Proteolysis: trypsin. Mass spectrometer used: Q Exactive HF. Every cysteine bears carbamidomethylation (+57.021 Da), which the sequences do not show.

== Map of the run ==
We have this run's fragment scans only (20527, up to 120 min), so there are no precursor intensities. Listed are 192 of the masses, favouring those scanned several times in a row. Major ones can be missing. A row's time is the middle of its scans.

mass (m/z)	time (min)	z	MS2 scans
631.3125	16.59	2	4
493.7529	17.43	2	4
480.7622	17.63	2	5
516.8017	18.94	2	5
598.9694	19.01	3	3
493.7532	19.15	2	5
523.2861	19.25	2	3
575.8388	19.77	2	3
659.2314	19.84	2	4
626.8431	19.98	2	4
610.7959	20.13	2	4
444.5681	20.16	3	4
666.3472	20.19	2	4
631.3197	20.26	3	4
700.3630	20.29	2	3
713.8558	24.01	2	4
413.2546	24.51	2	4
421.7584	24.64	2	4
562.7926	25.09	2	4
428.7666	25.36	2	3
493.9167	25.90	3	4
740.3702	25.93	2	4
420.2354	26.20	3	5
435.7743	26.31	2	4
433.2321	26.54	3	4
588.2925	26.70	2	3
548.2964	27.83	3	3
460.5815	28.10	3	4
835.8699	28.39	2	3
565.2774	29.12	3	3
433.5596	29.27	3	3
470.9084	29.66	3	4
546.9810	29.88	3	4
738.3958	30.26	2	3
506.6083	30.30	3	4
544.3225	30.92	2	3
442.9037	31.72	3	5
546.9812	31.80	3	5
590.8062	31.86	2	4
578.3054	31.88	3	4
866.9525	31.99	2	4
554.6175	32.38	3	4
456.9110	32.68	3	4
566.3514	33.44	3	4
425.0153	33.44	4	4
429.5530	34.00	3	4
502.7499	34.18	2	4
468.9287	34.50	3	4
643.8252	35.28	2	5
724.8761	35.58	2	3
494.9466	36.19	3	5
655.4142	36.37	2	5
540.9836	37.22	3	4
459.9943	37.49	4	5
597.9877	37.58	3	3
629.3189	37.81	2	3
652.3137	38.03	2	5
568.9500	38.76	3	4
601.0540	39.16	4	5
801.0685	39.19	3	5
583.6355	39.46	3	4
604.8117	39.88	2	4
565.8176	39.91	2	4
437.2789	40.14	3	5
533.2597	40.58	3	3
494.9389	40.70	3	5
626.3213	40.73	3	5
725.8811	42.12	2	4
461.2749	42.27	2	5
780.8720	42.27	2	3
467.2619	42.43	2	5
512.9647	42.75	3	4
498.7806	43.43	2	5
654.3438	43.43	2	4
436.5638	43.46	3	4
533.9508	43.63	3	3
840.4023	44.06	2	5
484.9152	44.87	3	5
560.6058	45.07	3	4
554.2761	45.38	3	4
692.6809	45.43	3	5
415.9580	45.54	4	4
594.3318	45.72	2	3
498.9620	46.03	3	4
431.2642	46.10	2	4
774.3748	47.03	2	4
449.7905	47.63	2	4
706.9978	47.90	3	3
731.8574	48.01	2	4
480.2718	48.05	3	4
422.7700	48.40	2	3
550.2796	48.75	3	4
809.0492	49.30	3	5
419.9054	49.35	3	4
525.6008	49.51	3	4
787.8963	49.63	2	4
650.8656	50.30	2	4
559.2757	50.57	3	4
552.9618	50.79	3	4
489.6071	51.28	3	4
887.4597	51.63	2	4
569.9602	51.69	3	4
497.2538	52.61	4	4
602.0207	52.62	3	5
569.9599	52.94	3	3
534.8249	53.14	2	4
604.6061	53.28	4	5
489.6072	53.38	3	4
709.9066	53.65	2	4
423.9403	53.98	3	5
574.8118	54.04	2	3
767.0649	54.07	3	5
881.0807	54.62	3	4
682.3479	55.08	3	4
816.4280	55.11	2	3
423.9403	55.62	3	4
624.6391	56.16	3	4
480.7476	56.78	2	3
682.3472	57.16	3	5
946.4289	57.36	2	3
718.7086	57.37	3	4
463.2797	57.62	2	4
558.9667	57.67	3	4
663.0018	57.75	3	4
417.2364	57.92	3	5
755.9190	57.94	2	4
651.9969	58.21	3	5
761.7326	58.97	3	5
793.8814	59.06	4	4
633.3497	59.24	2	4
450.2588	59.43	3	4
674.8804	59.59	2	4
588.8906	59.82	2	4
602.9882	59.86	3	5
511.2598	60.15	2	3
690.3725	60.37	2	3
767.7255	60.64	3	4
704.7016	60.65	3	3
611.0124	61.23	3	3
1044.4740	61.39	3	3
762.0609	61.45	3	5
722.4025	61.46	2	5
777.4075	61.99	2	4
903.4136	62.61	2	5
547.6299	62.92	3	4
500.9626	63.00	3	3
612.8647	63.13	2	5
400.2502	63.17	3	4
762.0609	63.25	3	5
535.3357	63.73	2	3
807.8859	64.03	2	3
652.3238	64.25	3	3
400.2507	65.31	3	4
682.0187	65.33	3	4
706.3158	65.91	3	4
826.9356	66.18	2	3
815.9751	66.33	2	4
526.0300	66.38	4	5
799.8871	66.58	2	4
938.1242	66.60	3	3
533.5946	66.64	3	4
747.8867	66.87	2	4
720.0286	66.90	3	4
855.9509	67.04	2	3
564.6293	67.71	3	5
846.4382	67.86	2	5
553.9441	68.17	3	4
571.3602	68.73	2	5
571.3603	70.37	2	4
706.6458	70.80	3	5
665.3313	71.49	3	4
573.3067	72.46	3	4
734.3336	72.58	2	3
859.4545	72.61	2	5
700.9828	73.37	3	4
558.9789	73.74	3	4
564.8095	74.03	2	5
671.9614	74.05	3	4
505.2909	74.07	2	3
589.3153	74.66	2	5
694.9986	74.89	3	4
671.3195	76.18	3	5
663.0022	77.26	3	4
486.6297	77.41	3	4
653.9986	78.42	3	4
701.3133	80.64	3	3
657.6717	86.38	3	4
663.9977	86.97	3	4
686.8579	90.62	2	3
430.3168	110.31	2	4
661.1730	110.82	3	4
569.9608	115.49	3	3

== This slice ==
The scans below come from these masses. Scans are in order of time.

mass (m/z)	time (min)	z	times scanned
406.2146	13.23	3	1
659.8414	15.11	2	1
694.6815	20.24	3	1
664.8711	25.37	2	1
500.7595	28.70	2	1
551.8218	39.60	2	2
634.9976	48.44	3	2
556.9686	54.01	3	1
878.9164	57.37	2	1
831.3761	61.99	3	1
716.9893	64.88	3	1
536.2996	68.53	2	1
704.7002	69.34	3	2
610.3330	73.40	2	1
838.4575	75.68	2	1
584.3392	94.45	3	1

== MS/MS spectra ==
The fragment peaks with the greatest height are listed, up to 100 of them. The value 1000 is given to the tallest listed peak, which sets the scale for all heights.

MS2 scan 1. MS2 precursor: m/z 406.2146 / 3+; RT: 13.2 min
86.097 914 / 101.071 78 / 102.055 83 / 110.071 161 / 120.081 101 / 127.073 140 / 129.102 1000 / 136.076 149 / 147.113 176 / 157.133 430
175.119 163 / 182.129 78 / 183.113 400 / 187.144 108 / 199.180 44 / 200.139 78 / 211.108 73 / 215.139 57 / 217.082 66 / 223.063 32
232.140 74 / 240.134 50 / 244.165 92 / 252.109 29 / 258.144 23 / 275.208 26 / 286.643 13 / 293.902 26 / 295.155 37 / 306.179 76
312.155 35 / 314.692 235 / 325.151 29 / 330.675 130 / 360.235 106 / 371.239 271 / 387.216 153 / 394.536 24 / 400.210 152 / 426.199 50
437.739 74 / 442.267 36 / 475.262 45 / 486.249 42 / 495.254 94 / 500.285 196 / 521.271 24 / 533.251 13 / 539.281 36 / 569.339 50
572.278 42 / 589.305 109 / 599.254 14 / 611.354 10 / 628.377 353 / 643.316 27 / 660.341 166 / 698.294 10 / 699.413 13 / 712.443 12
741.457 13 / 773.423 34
Peptide: QVDTLANDKGR (confidence 0.99)
Fragment annotation: L/I immonium 86.097 | a1 101.071 | y1 175.119 | a2 200.139 | b2-NH3 211.108 | y2 232.140 | y5-NH3++ 286.643 | y5++ 295.155 | b3-H2O 325.151 | y6++ 330.675 | y3 360.235 | y7++ 387.216 | precursor-H2O+++ 400.210 | b4-H2O 426.199 | y8++ 437.739 | y4 475.262 | y9-H2O++ 486.249 | y9++ 495.254 | b5-H2O 539.281 | y5-NH3 572.278 | y5 589.305 | y6-NH3 643.316 | y6 660.341 | y7 773.423

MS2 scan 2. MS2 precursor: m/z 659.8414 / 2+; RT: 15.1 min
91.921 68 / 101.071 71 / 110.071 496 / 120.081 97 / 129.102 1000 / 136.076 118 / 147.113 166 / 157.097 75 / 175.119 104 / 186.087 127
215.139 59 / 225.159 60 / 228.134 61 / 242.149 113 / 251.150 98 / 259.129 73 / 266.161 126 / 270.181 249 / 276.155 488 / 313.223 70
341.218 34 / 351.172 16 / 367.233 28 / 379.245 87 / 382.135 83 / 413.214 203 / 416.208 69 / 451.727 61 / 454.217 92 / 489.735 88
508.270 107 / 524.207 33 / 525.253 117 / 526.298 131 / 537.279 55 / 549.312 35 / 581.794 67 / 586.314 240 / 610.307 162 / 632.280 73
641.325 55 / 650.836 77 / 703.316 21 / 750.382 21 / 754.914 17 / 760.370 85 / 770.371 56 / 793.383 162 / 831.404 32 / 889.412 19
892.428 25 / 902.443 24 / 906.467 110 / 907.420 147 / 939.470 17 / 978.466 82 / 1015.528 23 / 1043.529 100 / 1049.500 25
Peptide: VGLAAHEDIHKE (confidence 0.99)
Fragment annotation: H immonium 110.071 | a2 129.102 | b2 157.097 | int GLA 242.149 | int IH 251.150 | y2-NH3 259.129 | int HK 266.161 | b3 270.181 | y2 276.155 | a4 313.223 | b4 341.218 | int IHK 379.245 | int HED 382.135 | y3 413.214 | y7++ 454.217 | y8++ 489.735 | y9++ 525.253 | y4 526.298 | b6 549.312 | y10++ 581.794 | b11++ 586.314 | y11++ 610.307 | y5 641.325 | precursor-H2O++ 650.836 | y6 770.371 | b8 793.383 | y7-H2O 889.412 | b9 906.467 | y7 907.420 | y8 978.466 | a10 1015.528 | b10 1043.529 | y9 1049.500

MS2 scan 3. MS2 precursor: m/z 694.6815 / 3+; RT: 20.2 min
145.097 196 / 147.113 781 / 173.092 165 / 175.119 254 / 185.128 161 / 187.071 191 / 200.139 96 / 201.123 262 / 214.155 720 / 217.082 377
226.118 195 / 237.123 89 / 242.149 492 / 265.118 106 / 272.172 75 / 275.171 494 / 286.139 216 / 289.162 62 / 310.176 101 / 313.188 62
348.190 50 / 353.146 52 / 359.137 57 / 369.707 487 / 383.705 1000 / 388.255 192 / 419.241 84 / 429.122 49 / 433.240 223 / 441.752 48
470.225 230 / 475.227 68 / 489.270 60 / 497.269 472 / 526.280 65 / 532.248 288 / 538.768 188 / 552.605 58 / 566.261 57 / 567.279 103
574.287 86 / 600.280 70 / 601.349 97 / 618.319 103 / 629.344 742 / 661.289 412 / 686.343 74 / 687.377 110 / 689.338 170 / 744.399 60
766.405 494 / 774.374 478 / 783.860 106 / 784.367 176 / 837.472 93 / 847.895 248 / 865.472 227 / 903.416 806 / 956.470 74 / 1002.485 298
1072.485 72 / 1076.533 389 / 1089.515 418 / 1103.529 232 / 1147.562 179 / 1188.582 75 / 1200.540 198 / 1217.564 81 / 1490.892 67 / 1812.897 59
Peptide: MREIVHVQGGQCGNQIGAK (confidence 0.99)
Fragment annotation: y1 147.113 | y2-H2O 200.139 | y2-NH3 201.123 | int QI-CO 214.155 | int QI 242.149 | y3 275.171 | b6++ 383.705 | y4 388.255 | b7++ 433.240 | b8++ 497.269 | a5 601.349 | b11++ 618.319 | b5 629.344 | y7 687.377 | b6 766.405 | b14++ 783.860 | b14++ iso1 784.367 | a7 837.472 | b15++ 847.895 | b7 865.472 | y11-NH3 1072.485 | y11 1089.515 | y12-NH3 1200.540 | y12 1217.564

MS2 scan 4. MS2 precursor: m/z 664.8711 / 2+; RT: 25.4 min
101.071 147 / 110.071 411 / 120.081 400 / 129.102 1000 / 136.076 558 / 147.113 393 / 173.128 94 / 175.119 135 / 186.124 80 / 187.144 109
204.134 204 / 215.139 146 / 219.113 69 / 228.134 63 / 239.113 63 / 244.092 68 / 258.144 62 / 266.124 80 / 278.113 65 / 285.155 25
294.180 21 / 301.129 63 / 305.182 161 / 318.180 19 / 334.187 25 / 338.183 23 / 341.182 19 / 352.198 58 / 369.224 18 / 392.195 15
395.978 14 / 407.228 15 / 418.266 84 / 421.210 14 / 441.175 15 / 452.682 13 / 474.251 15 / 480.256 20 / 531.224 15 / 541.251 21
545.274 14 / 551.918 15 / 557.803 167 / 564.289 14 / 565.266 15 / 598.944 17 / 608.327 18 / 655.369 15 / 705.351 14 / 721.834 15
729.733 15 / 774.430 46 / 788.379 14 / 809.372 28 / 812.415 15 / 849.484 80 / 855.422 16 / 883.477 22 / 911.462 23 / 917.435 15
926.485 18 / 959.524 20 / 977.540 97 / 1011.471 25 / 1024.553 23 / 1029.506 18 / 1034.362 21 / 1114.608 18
Peptide: LTHQFQGVLTGK (confidence 0.99)
Fragment annotation: Q immonium 101.071 | H immonium 110.071 | F immonium 120.081 | y1-H2O 129.102 | y1 147.113 | y2-H2O 186.124 | a2 187.144 | y2 204.134 | b2 215.139 | int TH 239.113 | int HQ 266.124 | int QGV 285.155 | y3 305.182 | b3-H2O 334.187 | b3 352.198 | y4 418.266 | b4 480.256 | int HQFQ 541.251 | y10++ 557.803 | y11++ 608.327 | y8 849.484 | y9-H2O 959.524 | y9 977.540 | b9 1024.553 | y10 1114.608

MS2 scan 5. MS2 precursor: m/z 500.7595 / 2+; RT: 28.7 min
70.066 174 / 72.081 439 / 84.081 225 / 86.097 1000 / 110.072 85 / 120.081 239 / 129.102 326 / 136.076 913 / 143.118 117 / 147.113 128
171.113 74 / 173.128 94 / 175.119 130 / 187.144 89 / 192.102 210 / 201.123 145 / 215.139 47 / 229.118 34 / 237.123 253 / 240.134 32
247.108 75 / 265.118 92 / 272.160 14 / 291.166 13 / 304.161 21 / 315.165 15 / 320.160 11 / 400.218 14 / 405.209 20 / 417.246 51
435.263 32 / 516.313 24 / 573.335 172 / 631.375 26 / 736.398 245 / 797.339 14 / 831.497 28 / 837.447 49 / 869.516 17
Peptide: YTYGVLER (confidence 0.99)
Fragment annotation: V immonium 72.081 | L/I immonium 86.097 | Y immonium 136.076 | y1 175.119 | a2 237.123 | b2-H2O 247.108 | b2 265.118 | y2 304.161 | int YGV 320.160 | y3-NH3 400.218 | y3 417.246 | y4 516.313 | y5 573.335 | y6 736.398 | y7 837.447

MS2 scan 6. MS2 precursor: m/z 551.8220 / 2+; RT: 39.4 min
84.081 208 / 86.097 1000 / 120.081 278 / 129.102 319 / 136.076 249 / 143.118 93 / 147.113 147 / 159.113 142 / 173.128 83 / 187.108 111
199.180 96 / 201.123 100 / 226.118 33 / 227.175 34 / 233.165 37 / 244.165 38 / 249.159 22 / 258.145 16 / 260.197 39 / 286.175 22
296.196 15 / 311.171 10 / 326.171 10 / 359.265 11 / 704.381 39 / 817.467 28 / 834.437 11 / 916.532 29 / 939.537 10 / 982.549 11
Peptide: SVVLTDEVLK (confidence 0.99)
Fragment annotation: K-NH3 immonium 84.081 | L/I immonium 86.097 | y1-H2O 129.102 | y1 147.113 | a2 159.113 | b2 187.108 | y2 260.197 | b3 286.175 | y3 359.265 | y6 704.381 | y7 817.467 | y8 916.532

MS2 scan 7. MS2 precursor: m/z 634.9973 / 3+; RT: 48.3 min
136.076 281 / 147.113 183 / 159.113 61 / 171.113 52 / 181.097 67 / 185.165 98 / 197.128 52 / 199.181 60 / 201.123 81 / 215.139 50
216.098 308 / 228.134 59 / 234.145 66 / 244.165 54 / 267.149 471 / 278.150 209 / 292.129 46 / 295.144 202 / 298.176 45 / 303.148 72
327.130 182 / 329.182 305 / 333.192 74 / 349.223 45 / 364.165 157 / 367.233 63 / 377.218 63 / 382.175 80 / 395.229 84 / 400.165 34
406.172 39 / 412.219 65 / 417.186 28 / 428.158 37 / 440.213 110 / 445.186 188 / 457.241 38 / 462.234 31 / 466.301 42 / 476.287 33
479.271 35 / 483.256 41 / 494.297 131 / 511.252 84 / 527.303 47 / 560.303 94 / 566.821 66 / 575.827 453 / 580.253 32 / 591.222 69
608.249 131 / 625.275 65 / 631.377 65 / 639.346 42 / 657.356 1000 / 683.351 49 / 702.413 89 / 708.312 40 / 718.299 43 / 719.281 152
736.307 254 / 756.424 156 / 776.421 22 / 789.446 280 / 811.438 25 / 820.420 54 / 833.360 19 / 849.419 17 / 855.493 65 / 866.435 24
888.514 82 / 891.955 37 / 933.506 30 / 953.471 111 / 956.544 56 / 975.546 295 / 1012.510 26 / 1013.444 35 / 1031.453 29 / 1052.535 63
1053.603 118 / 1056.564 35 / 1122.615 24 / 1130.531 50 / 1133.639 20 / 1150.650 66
Peptide: CGINYQPPTVVPAGDLAK via the M+3 peak (confidence 0.85)
Fragment annotation: Y immonium 136.076 | y1 147.113 | y2-NH3 201.123 | a3 303.148 | b4-NH3 428.158 | b4 445.186 | a5 580.253 | b5-NH3 591.222 | b5 608.249 | a6 708.312 | b6-H2O 718.299 | b6-NH3 719.281 | b6 736.307 | b7 833.360 | b9-H2O 1013.444 | b9 1031.453 | b10 1130.531

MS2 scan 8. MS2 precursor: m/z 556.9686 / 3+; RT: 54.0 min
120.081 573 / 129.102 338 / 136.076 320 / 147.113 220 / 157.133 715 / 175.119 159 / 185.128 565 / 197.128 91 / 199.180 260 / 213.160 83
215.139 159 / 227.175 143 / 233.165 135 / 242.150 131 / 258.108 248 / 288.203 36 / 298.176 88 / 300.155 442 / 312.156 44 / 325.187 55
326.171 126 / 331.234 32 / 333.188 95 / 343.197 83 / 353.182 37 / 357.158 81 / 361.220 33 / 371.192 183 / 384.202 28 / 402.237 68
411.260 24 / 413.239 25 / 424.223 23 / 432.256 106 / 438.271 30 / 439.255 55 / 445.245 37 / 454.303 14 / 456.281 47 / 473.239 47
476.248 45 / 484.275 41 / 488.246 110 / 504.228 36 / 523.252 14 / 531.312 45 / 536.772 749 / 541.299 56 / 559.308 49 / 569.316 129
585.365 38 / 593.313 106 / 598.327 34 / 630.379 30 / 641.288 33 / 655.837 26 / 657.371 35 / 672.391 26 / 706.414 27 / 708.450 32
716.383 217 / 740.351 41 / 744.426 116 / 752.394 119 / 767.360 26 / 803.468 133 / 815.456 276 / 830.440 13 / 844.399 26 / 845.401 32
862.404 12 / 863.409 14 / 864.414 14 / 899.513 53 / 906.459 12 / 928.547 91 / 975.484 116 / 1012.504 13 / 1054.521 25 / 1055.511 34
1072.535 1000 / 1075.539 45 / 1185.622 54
Peptide: IAGELIPCVFHVSAR (confidence 0.75)
Fragment annotation: F immonium 120.081 | a2 157.133 | y1 175.119 | b2 185.128 | int LI-CO 199.180 | int LI 227.175 | b3 242.150 | int AGE 258.108 | int GEL 300.155 | y3 333.188 | a4 343.197 | b4-H2O 353.182 | int PCV 357.158 | b4 371.192 | int VFH 384.202 | int GELI 413.239 | y4 432.256 | a5 456.281 | b5 484.275 | y8++ 488.246 | int PCVF 504.228 | y9++ 536.772 | y5 569.316 | y10++ 593.313 | int PCVFH 641.288 | y6 716.383 | int PCVFHV 740.351 | y7 815.456 | y8 975.484 | y9-H2O 1054.521 | y9-NH3 1055.511 | y9 1072.535 | y10 1185.622

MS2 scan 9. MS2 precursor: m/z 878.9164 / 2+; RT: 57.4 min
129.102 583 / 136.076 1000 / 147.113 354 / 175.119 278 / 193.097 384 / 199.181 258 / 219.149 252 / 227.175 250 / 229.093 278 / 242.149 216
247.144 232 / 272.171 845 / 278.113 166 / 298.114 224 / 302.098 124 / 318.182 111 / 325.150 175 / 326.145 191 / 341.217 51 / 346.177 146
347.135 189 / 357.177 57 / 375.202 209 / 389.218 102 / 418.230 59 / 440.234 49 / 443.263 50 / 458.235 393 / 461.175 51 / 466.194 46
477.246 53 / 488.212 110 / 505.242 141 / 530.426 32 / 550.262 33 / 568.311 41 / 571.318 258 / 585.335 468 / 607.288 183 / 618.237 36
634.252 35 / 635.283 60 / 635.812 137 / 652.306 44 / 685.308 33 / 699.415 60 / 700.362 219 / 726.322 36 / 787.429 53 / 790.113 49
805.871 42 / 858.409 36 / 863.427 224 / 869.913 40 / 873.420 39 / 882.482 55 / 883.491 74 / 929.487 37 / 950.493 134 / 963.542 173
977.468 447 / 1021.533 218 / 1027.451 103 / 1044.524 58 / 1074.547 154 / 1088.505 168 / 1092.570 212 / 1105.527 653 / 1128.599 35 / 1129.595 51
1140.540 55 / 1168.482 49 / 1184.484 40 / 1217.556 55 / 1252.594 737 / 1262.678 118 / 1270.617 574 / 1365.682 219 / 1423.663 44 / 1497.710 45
Peptide: GYGNLFQNYEIGEPR (confidence 0.99)
Fragment annotation: Y immonium 136.076 | y1 175.119 | a2 193.097 | y2 272.171 | b3 278.113 | int NLF 375.202 | int LFQ 389.218 | y4 458.235 | a5 477.246 | b5-NH3 488.212 | b5 505.242 | y5 571.318 | b6-NH3 635.283 | b6 652.306 | y6 700.362 | y7 863.427 | precursor-H2O++ 869.913 | y8 977.468 | y9-NH3 1088.505 | y9 1105.527 | y10 1252.594 | y11 1365.682

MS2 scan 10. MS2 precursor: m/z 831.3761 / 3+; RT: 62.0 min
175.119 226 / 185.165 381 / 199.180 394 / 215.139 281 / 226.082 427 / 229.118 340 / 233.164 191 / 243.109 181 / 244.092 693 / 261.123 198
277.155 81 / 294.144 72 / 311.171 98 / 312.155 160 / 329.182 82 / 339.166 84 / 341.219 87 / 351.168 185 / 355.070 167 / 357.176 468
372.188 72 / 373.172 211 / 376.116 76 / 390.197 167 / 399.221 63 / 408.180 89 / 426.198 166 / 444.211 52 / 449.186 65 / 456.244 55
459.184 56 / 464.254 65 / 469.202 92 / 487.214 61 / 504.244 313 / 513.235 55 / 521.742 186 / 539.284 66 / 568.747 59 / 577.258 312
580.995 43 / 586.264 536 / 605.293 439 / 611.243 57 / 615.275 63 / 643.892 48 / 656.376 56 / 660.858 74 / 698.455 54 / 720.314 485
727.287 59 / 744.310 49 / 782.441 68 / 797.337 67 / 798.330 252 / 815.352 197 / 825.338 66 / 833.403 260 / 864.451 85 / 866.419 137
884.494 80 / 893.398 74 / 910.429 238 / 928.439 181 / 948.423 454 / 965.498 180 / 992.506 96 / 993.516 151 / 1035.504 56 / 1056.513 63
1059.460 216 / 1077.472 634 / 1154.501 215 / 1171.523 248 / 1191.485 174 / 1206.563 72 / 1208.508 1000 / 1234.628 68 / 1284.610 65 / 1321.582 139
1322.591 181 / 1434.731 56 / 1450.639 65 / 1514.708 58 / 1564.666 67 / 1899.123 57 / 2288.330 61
Peptide: QNKDEEAINEIMEDLDTNQDK (confidence 0.99)
Fragment annotation: b2-NH3 226.082 | int DL 229.118 | b2 243.109 | int NE 244.092 | y5-H2O++ 294.144 | int INE-H2O 339.166 | int INE 357.176 | y3-H2O 372.188 | y3-NH3 373.172 | int MED 376.116 | y3 390.197 | b7++ 408.180 | int LDTN 444.211 | int DTNQ 459.184 | b4-NH3 469.202 | y4-NH3 487.214 | y4 504.244 | b9-NH3++ 513.235 | b9++ 521.742 | b10-H2O++ 577.258 | b10++ 586.264 | y5 605.293 | b5 615.275 | y6 720.314 | b6-NH3 727.287 | b6 744.310 | b7-H2O 797.337 | b7-NH3 798.330 | b7 815.352 | y7 833.403 | b8-H2O 910.429 | b8 928.439 | y8 948.423 | y9-H2O 1059.460 | y9 1077.472 | b10-NH3 1154.501 | b10 1171.523 | y10-NH3 1191.485 | y10 1208.508 | b11 1284.610 | y11 1321.582 | y11 iso1 1322.591 | y12 1450.639 | y13 1564.666

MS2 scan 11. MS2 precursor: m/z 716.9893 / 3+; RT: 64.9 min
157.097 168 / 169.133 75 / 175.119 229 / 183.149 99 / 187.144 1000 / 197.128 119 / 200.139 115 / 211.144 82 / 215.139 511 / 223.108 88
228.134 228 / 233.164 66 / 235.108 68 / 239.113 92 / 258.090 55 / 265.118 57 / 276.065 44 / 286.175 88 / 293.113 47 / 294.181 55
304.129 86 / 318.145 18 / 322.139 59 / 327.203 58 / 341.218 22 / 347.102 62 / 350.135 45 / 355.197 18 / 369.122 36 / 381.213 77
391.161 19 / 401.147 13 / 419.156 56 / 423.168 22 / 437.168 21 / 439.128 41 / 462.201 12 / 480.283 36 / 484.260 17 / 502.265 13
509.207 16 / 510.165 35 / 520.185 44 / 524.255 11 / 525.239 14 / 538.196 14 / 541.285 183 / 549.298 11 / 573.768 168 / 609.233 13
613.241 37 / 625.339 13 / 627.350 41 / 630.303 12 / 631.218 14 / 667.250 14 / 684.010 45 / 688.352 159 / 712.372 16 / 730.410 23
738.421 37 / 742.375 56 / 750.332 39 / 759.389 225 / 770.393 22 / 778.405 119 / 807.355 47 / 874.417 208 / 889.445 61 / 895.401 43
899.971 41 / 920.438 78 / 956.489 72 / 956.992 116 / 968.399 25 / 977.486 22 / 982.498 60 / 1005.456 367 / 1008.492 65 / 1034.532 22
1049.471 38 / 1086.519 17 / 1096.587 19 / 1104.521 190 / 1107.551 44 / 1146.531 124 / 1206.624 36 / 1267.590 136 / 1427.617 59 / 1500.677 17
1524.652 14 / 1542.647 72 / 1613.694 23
Peptide: TLASYADCYVMDAFGTAHR (confidence 0.99)
Fragment annotation: y1 175.119 | a2 187.144 | b2-H2O 197.128 | b2 215.139 | int YA 235.108 | int DC 276.065 | b3 286.175 | int ASY-H2O 304.129 | int ASY 322.139 | int ADC 347.102 | int YAD 350.135 | b4-H2O 355.197 | int DAFG 391.161 | int CYV 423.168 | int SYAD 437.168 | int DCY 439.128 | y4 484.260 | int YVMD 509.207 | int YADC 510.165 | y5-NH3 524.255 | int DCYV 538.196 | y5 541.285 | y6 688.352 | y7 759.389 | y8 874.417 | y9 1005.456 | y10-H2O 1086.519 | y10 1104.521 | y11 1267.590 | y12 1427.617 | y13 1542.647 | y14 1613.694

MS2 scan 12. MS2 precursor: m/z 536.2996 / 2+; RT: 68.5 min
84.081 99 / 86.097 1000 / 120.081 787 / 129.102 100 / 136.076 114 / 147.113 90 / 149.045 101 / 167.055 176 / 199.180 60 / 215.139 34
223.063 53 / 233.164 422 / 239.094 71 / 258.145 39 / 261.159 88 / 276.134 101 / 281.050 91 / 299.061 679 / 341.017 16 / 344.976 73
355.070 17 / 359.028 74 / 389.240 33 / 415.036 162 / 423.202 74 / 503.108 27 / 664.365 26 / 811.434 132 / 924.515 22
Peptide: unknown

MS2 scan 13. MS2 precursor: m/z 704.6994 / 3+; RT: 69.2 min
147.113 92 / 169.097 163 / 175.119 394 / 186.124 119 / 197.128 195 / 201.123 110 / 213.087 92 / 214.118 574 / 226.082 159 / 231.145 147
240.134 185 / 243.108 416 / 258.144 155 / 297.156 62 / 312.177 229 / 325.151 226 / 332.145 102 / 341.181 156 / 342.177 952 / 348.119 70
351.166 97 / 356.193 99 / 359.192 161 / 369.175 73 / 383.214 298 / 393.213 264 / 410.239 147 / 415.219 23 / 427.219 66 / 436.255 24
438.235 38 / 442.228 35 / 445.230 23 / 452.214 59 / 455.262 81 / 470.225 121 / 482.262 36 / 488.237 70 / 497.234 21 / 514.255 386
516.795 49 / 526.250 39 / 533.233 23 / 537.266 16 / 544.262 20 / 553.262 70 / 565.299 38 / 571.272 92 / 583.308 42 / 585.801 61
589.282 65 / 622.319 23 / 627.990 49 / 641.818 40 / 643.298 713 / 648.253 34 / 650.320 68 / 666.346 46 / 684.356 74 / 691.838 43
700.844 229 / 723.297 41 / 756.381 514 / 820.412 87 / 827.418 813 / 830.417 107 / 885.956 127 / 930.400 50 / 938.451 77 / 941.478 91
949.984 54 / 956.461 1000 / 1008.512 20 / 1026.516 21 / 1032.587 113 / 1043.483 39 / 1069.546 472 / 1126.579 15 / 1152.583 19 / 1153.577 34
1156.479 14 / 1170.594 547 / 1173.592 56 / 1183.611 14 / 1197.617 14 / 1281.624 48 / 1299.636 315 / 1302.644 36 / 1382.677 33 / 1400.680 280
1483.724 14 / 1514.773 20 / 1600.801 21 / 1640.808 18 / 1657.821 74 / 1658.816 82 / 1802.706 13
Peptide: VNQIGSLTETLEAIEMAHR (confidence 0.99)
Fragment annotation: y1 175.119 | a2 186.124 | int SL 201.123 | b2 214.118 | int IGS-H2O 240.134 | int NQ 243.108 | int IGS 258.144 | y2 312.177 | b3-NH3 325.151 | int TET 332.145 | b3 342.177 | int NQI 356.193 | int GSLT 359.192 | y3 383.214 | int TLEA 415.219 | b4-NH3 438.235 | int LTET 445.230 | b4 455.262 | y8-NH3++ 470.225 | y4-NH3 497.234 | y4 514.255 | y10++ 585.801 | y5 643.298 | y11++ 650.320 | y12-H2O++ 691.838 | y12++ 700.844 | y6 756.381 | y15-H2O++ 820.412 | y7 827.418 | y16++ 885.956 | y8-H2O 938.451 | y17-NH3++ 941.478 | y17++ 949.984 | y8 956.461 | b10-NH3 1026.516 | y9 1069.546 | y10-H2O 1152.583 | y10 1170.594 | y11-H2O 1281.624 | y11 1299.636 | y12-H2O 1382.677 | y12 1400.680 | y14 1600.801 | y15-NH3 1640.808 | y15 1657.821 | y15 iso1 1658.816

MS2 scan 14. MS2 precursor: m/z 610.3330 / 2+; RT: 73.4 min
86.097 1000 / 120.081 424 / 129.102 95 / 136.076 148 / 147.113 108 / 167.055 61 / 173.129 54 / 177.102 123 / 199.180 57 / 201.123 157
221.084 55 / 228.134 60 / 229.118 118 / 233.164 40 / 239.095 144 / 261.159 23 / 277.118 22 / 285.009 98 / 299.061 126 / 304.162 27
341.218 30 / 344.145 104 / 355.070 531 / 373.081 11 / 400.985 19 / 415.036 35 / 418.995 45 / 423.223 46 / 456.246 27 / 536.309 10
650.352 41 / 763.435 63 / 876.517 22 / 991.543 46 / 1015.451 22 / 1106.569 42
Peptide: IDDILNEFLK (confidence 0.99)
Fragment annotation: L/I immonium 86.097 | F immonium 120.081 | y1-H2O 129.102 | y1 147.113 | a2 201.123 | int LN 228.134 | b2 229.118 | int FL-CO 233.164 | int FL 261.159 | int EF 277.118 | int ILN 341.218 | b3 344.145 | int DILN 456.246 | y4 536.309 | y5 650.352 | y6 763.435 | y7 876.517 | y8 991.543 | y9 1106.569

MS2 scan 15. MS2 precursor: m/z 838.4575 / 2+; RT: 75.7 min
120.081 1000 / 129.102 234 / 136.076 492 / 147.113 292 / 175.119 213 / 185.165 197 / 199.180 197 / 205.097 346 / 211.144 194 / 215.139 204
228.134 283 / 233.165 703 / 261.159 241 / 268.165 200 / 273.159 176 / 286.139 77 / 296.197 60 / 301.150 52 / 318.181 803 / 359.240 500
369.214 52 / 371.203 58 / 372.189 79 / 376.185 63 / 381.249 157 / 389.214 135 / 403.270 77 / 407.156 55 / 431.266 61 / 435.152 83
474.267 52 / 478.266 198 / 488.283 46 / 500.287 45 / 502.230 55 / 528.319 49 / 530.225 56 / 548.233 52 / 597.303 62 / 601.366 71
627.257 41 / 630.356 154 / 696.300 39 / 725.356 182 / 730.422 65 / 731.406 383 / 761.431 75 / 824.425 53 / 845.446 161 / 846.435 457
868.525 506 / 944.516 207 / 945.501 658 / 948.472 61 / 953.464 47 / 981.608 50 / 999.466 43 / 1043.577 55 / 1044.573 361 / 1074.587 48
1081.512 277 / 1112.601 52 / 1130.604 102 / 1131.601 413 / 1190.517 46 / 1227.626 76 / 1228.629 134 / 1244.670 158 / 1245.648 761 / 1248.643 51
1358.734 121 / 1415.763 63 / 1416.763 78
Peptide: FGLLNSVVDTGVN[+0.9840]LAR (confidence 0.99)
Fragment annotation: F immonium 120.081 | y1 175.119 | b2 205.097 | int LN 228.134 | int NSV 301.150 | b3 318.181 | y3 359.240 | a4 403.270 | b4 431.266 | y4 474.267 | y6 630.356 | b7 731.406 | y8 846.435 | b9 945.501 | y10 1044.573 | y11 1131.601 | y12-H2O 1227.626 | y12-NH3 1228.629 | y12 1245.648 | y13 1358.734

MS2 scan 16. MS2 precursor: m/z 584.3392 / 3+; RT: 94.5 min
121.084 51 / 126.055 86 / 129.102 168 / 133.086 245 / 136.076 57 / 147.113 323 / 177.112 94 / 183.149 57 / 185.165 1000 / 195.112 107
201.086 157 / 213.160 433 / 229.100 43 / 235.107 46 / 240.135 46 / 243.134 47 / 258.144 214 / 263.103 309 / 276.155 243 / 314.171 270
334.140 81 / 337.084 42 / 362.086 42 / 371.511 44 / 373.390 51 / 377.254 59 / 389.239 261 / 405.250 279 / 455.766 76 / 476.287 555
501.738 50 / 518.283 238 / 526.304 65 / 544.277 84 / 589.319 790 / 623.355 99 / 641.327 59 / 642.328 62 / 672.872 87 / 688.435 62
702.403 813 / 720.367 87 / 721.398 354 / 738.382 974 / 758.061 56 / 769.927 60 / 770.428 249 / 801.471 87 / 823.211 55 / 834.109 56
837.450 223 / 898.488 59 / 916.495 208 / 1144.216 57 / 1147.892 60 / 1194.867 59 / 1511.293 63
Peptide: LVPPPLAFDVLAEIEK (confidence 0.99)
Fragment annotation: y1-H2O 129.102 | y1 147.113 | a2 185.165 | int PP 195.112 | int AE 201.086 | b2 213.160 | int FD-CO 235.107 | int EI 243.134 | y2-H2O 258.144 | int FD 263.103 | y2 276.155 | int LAE 314.171 | int AFD 334.140 | y3 389.239 | int PPPL 405.250 | int PPPLA 476.287 | y4 518.283 | int PPLAF 526.304 | int PLAFD 544.277 | y5 589.319 | int PPPLAF 623.355 | int PPLAFD 641.327 | y12++ 672.872 | b7 688.435 | y6 702.403 | y13++ 721.398 | y14++ 769.927 | y7 801.471 | y8-H2O 898.488 | y8 916.495

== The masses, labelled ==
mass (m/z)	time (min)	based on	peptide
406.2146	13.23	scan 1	QVDTLANDKGR
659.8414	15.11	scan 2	VGLAAHEDIHKE
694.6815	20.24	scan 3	MREIVHVQGGQCGNQIGAK
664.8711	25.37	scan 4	LTHQFQGVLTGK
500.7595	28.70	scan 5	YTYGVLER
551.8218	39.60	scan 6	SVVLTDEVLK
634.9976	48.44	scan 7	CGINYQPPTVVPAGDLAK via the M+3 peak
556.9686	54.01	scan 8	IAGELIPCVFHVSAR (uncertain)
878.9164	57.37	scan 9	GYGNLFQNYEIGEPR
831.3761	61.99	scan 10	QNKDEEAINEIMEDLDTNQDK
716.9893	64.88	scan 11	TLASYADCYVMDAFGTAHR
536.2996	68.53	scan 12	unknown
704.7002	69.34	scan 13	VNQIGSLTETLEAIEMAHR
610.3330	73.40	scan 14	IDDILNEFLK
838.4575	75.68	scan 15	FGLLNSVVDTGVN[+0.9840]LAR
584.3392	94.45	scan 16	LVPPPLAFDVLAEIEK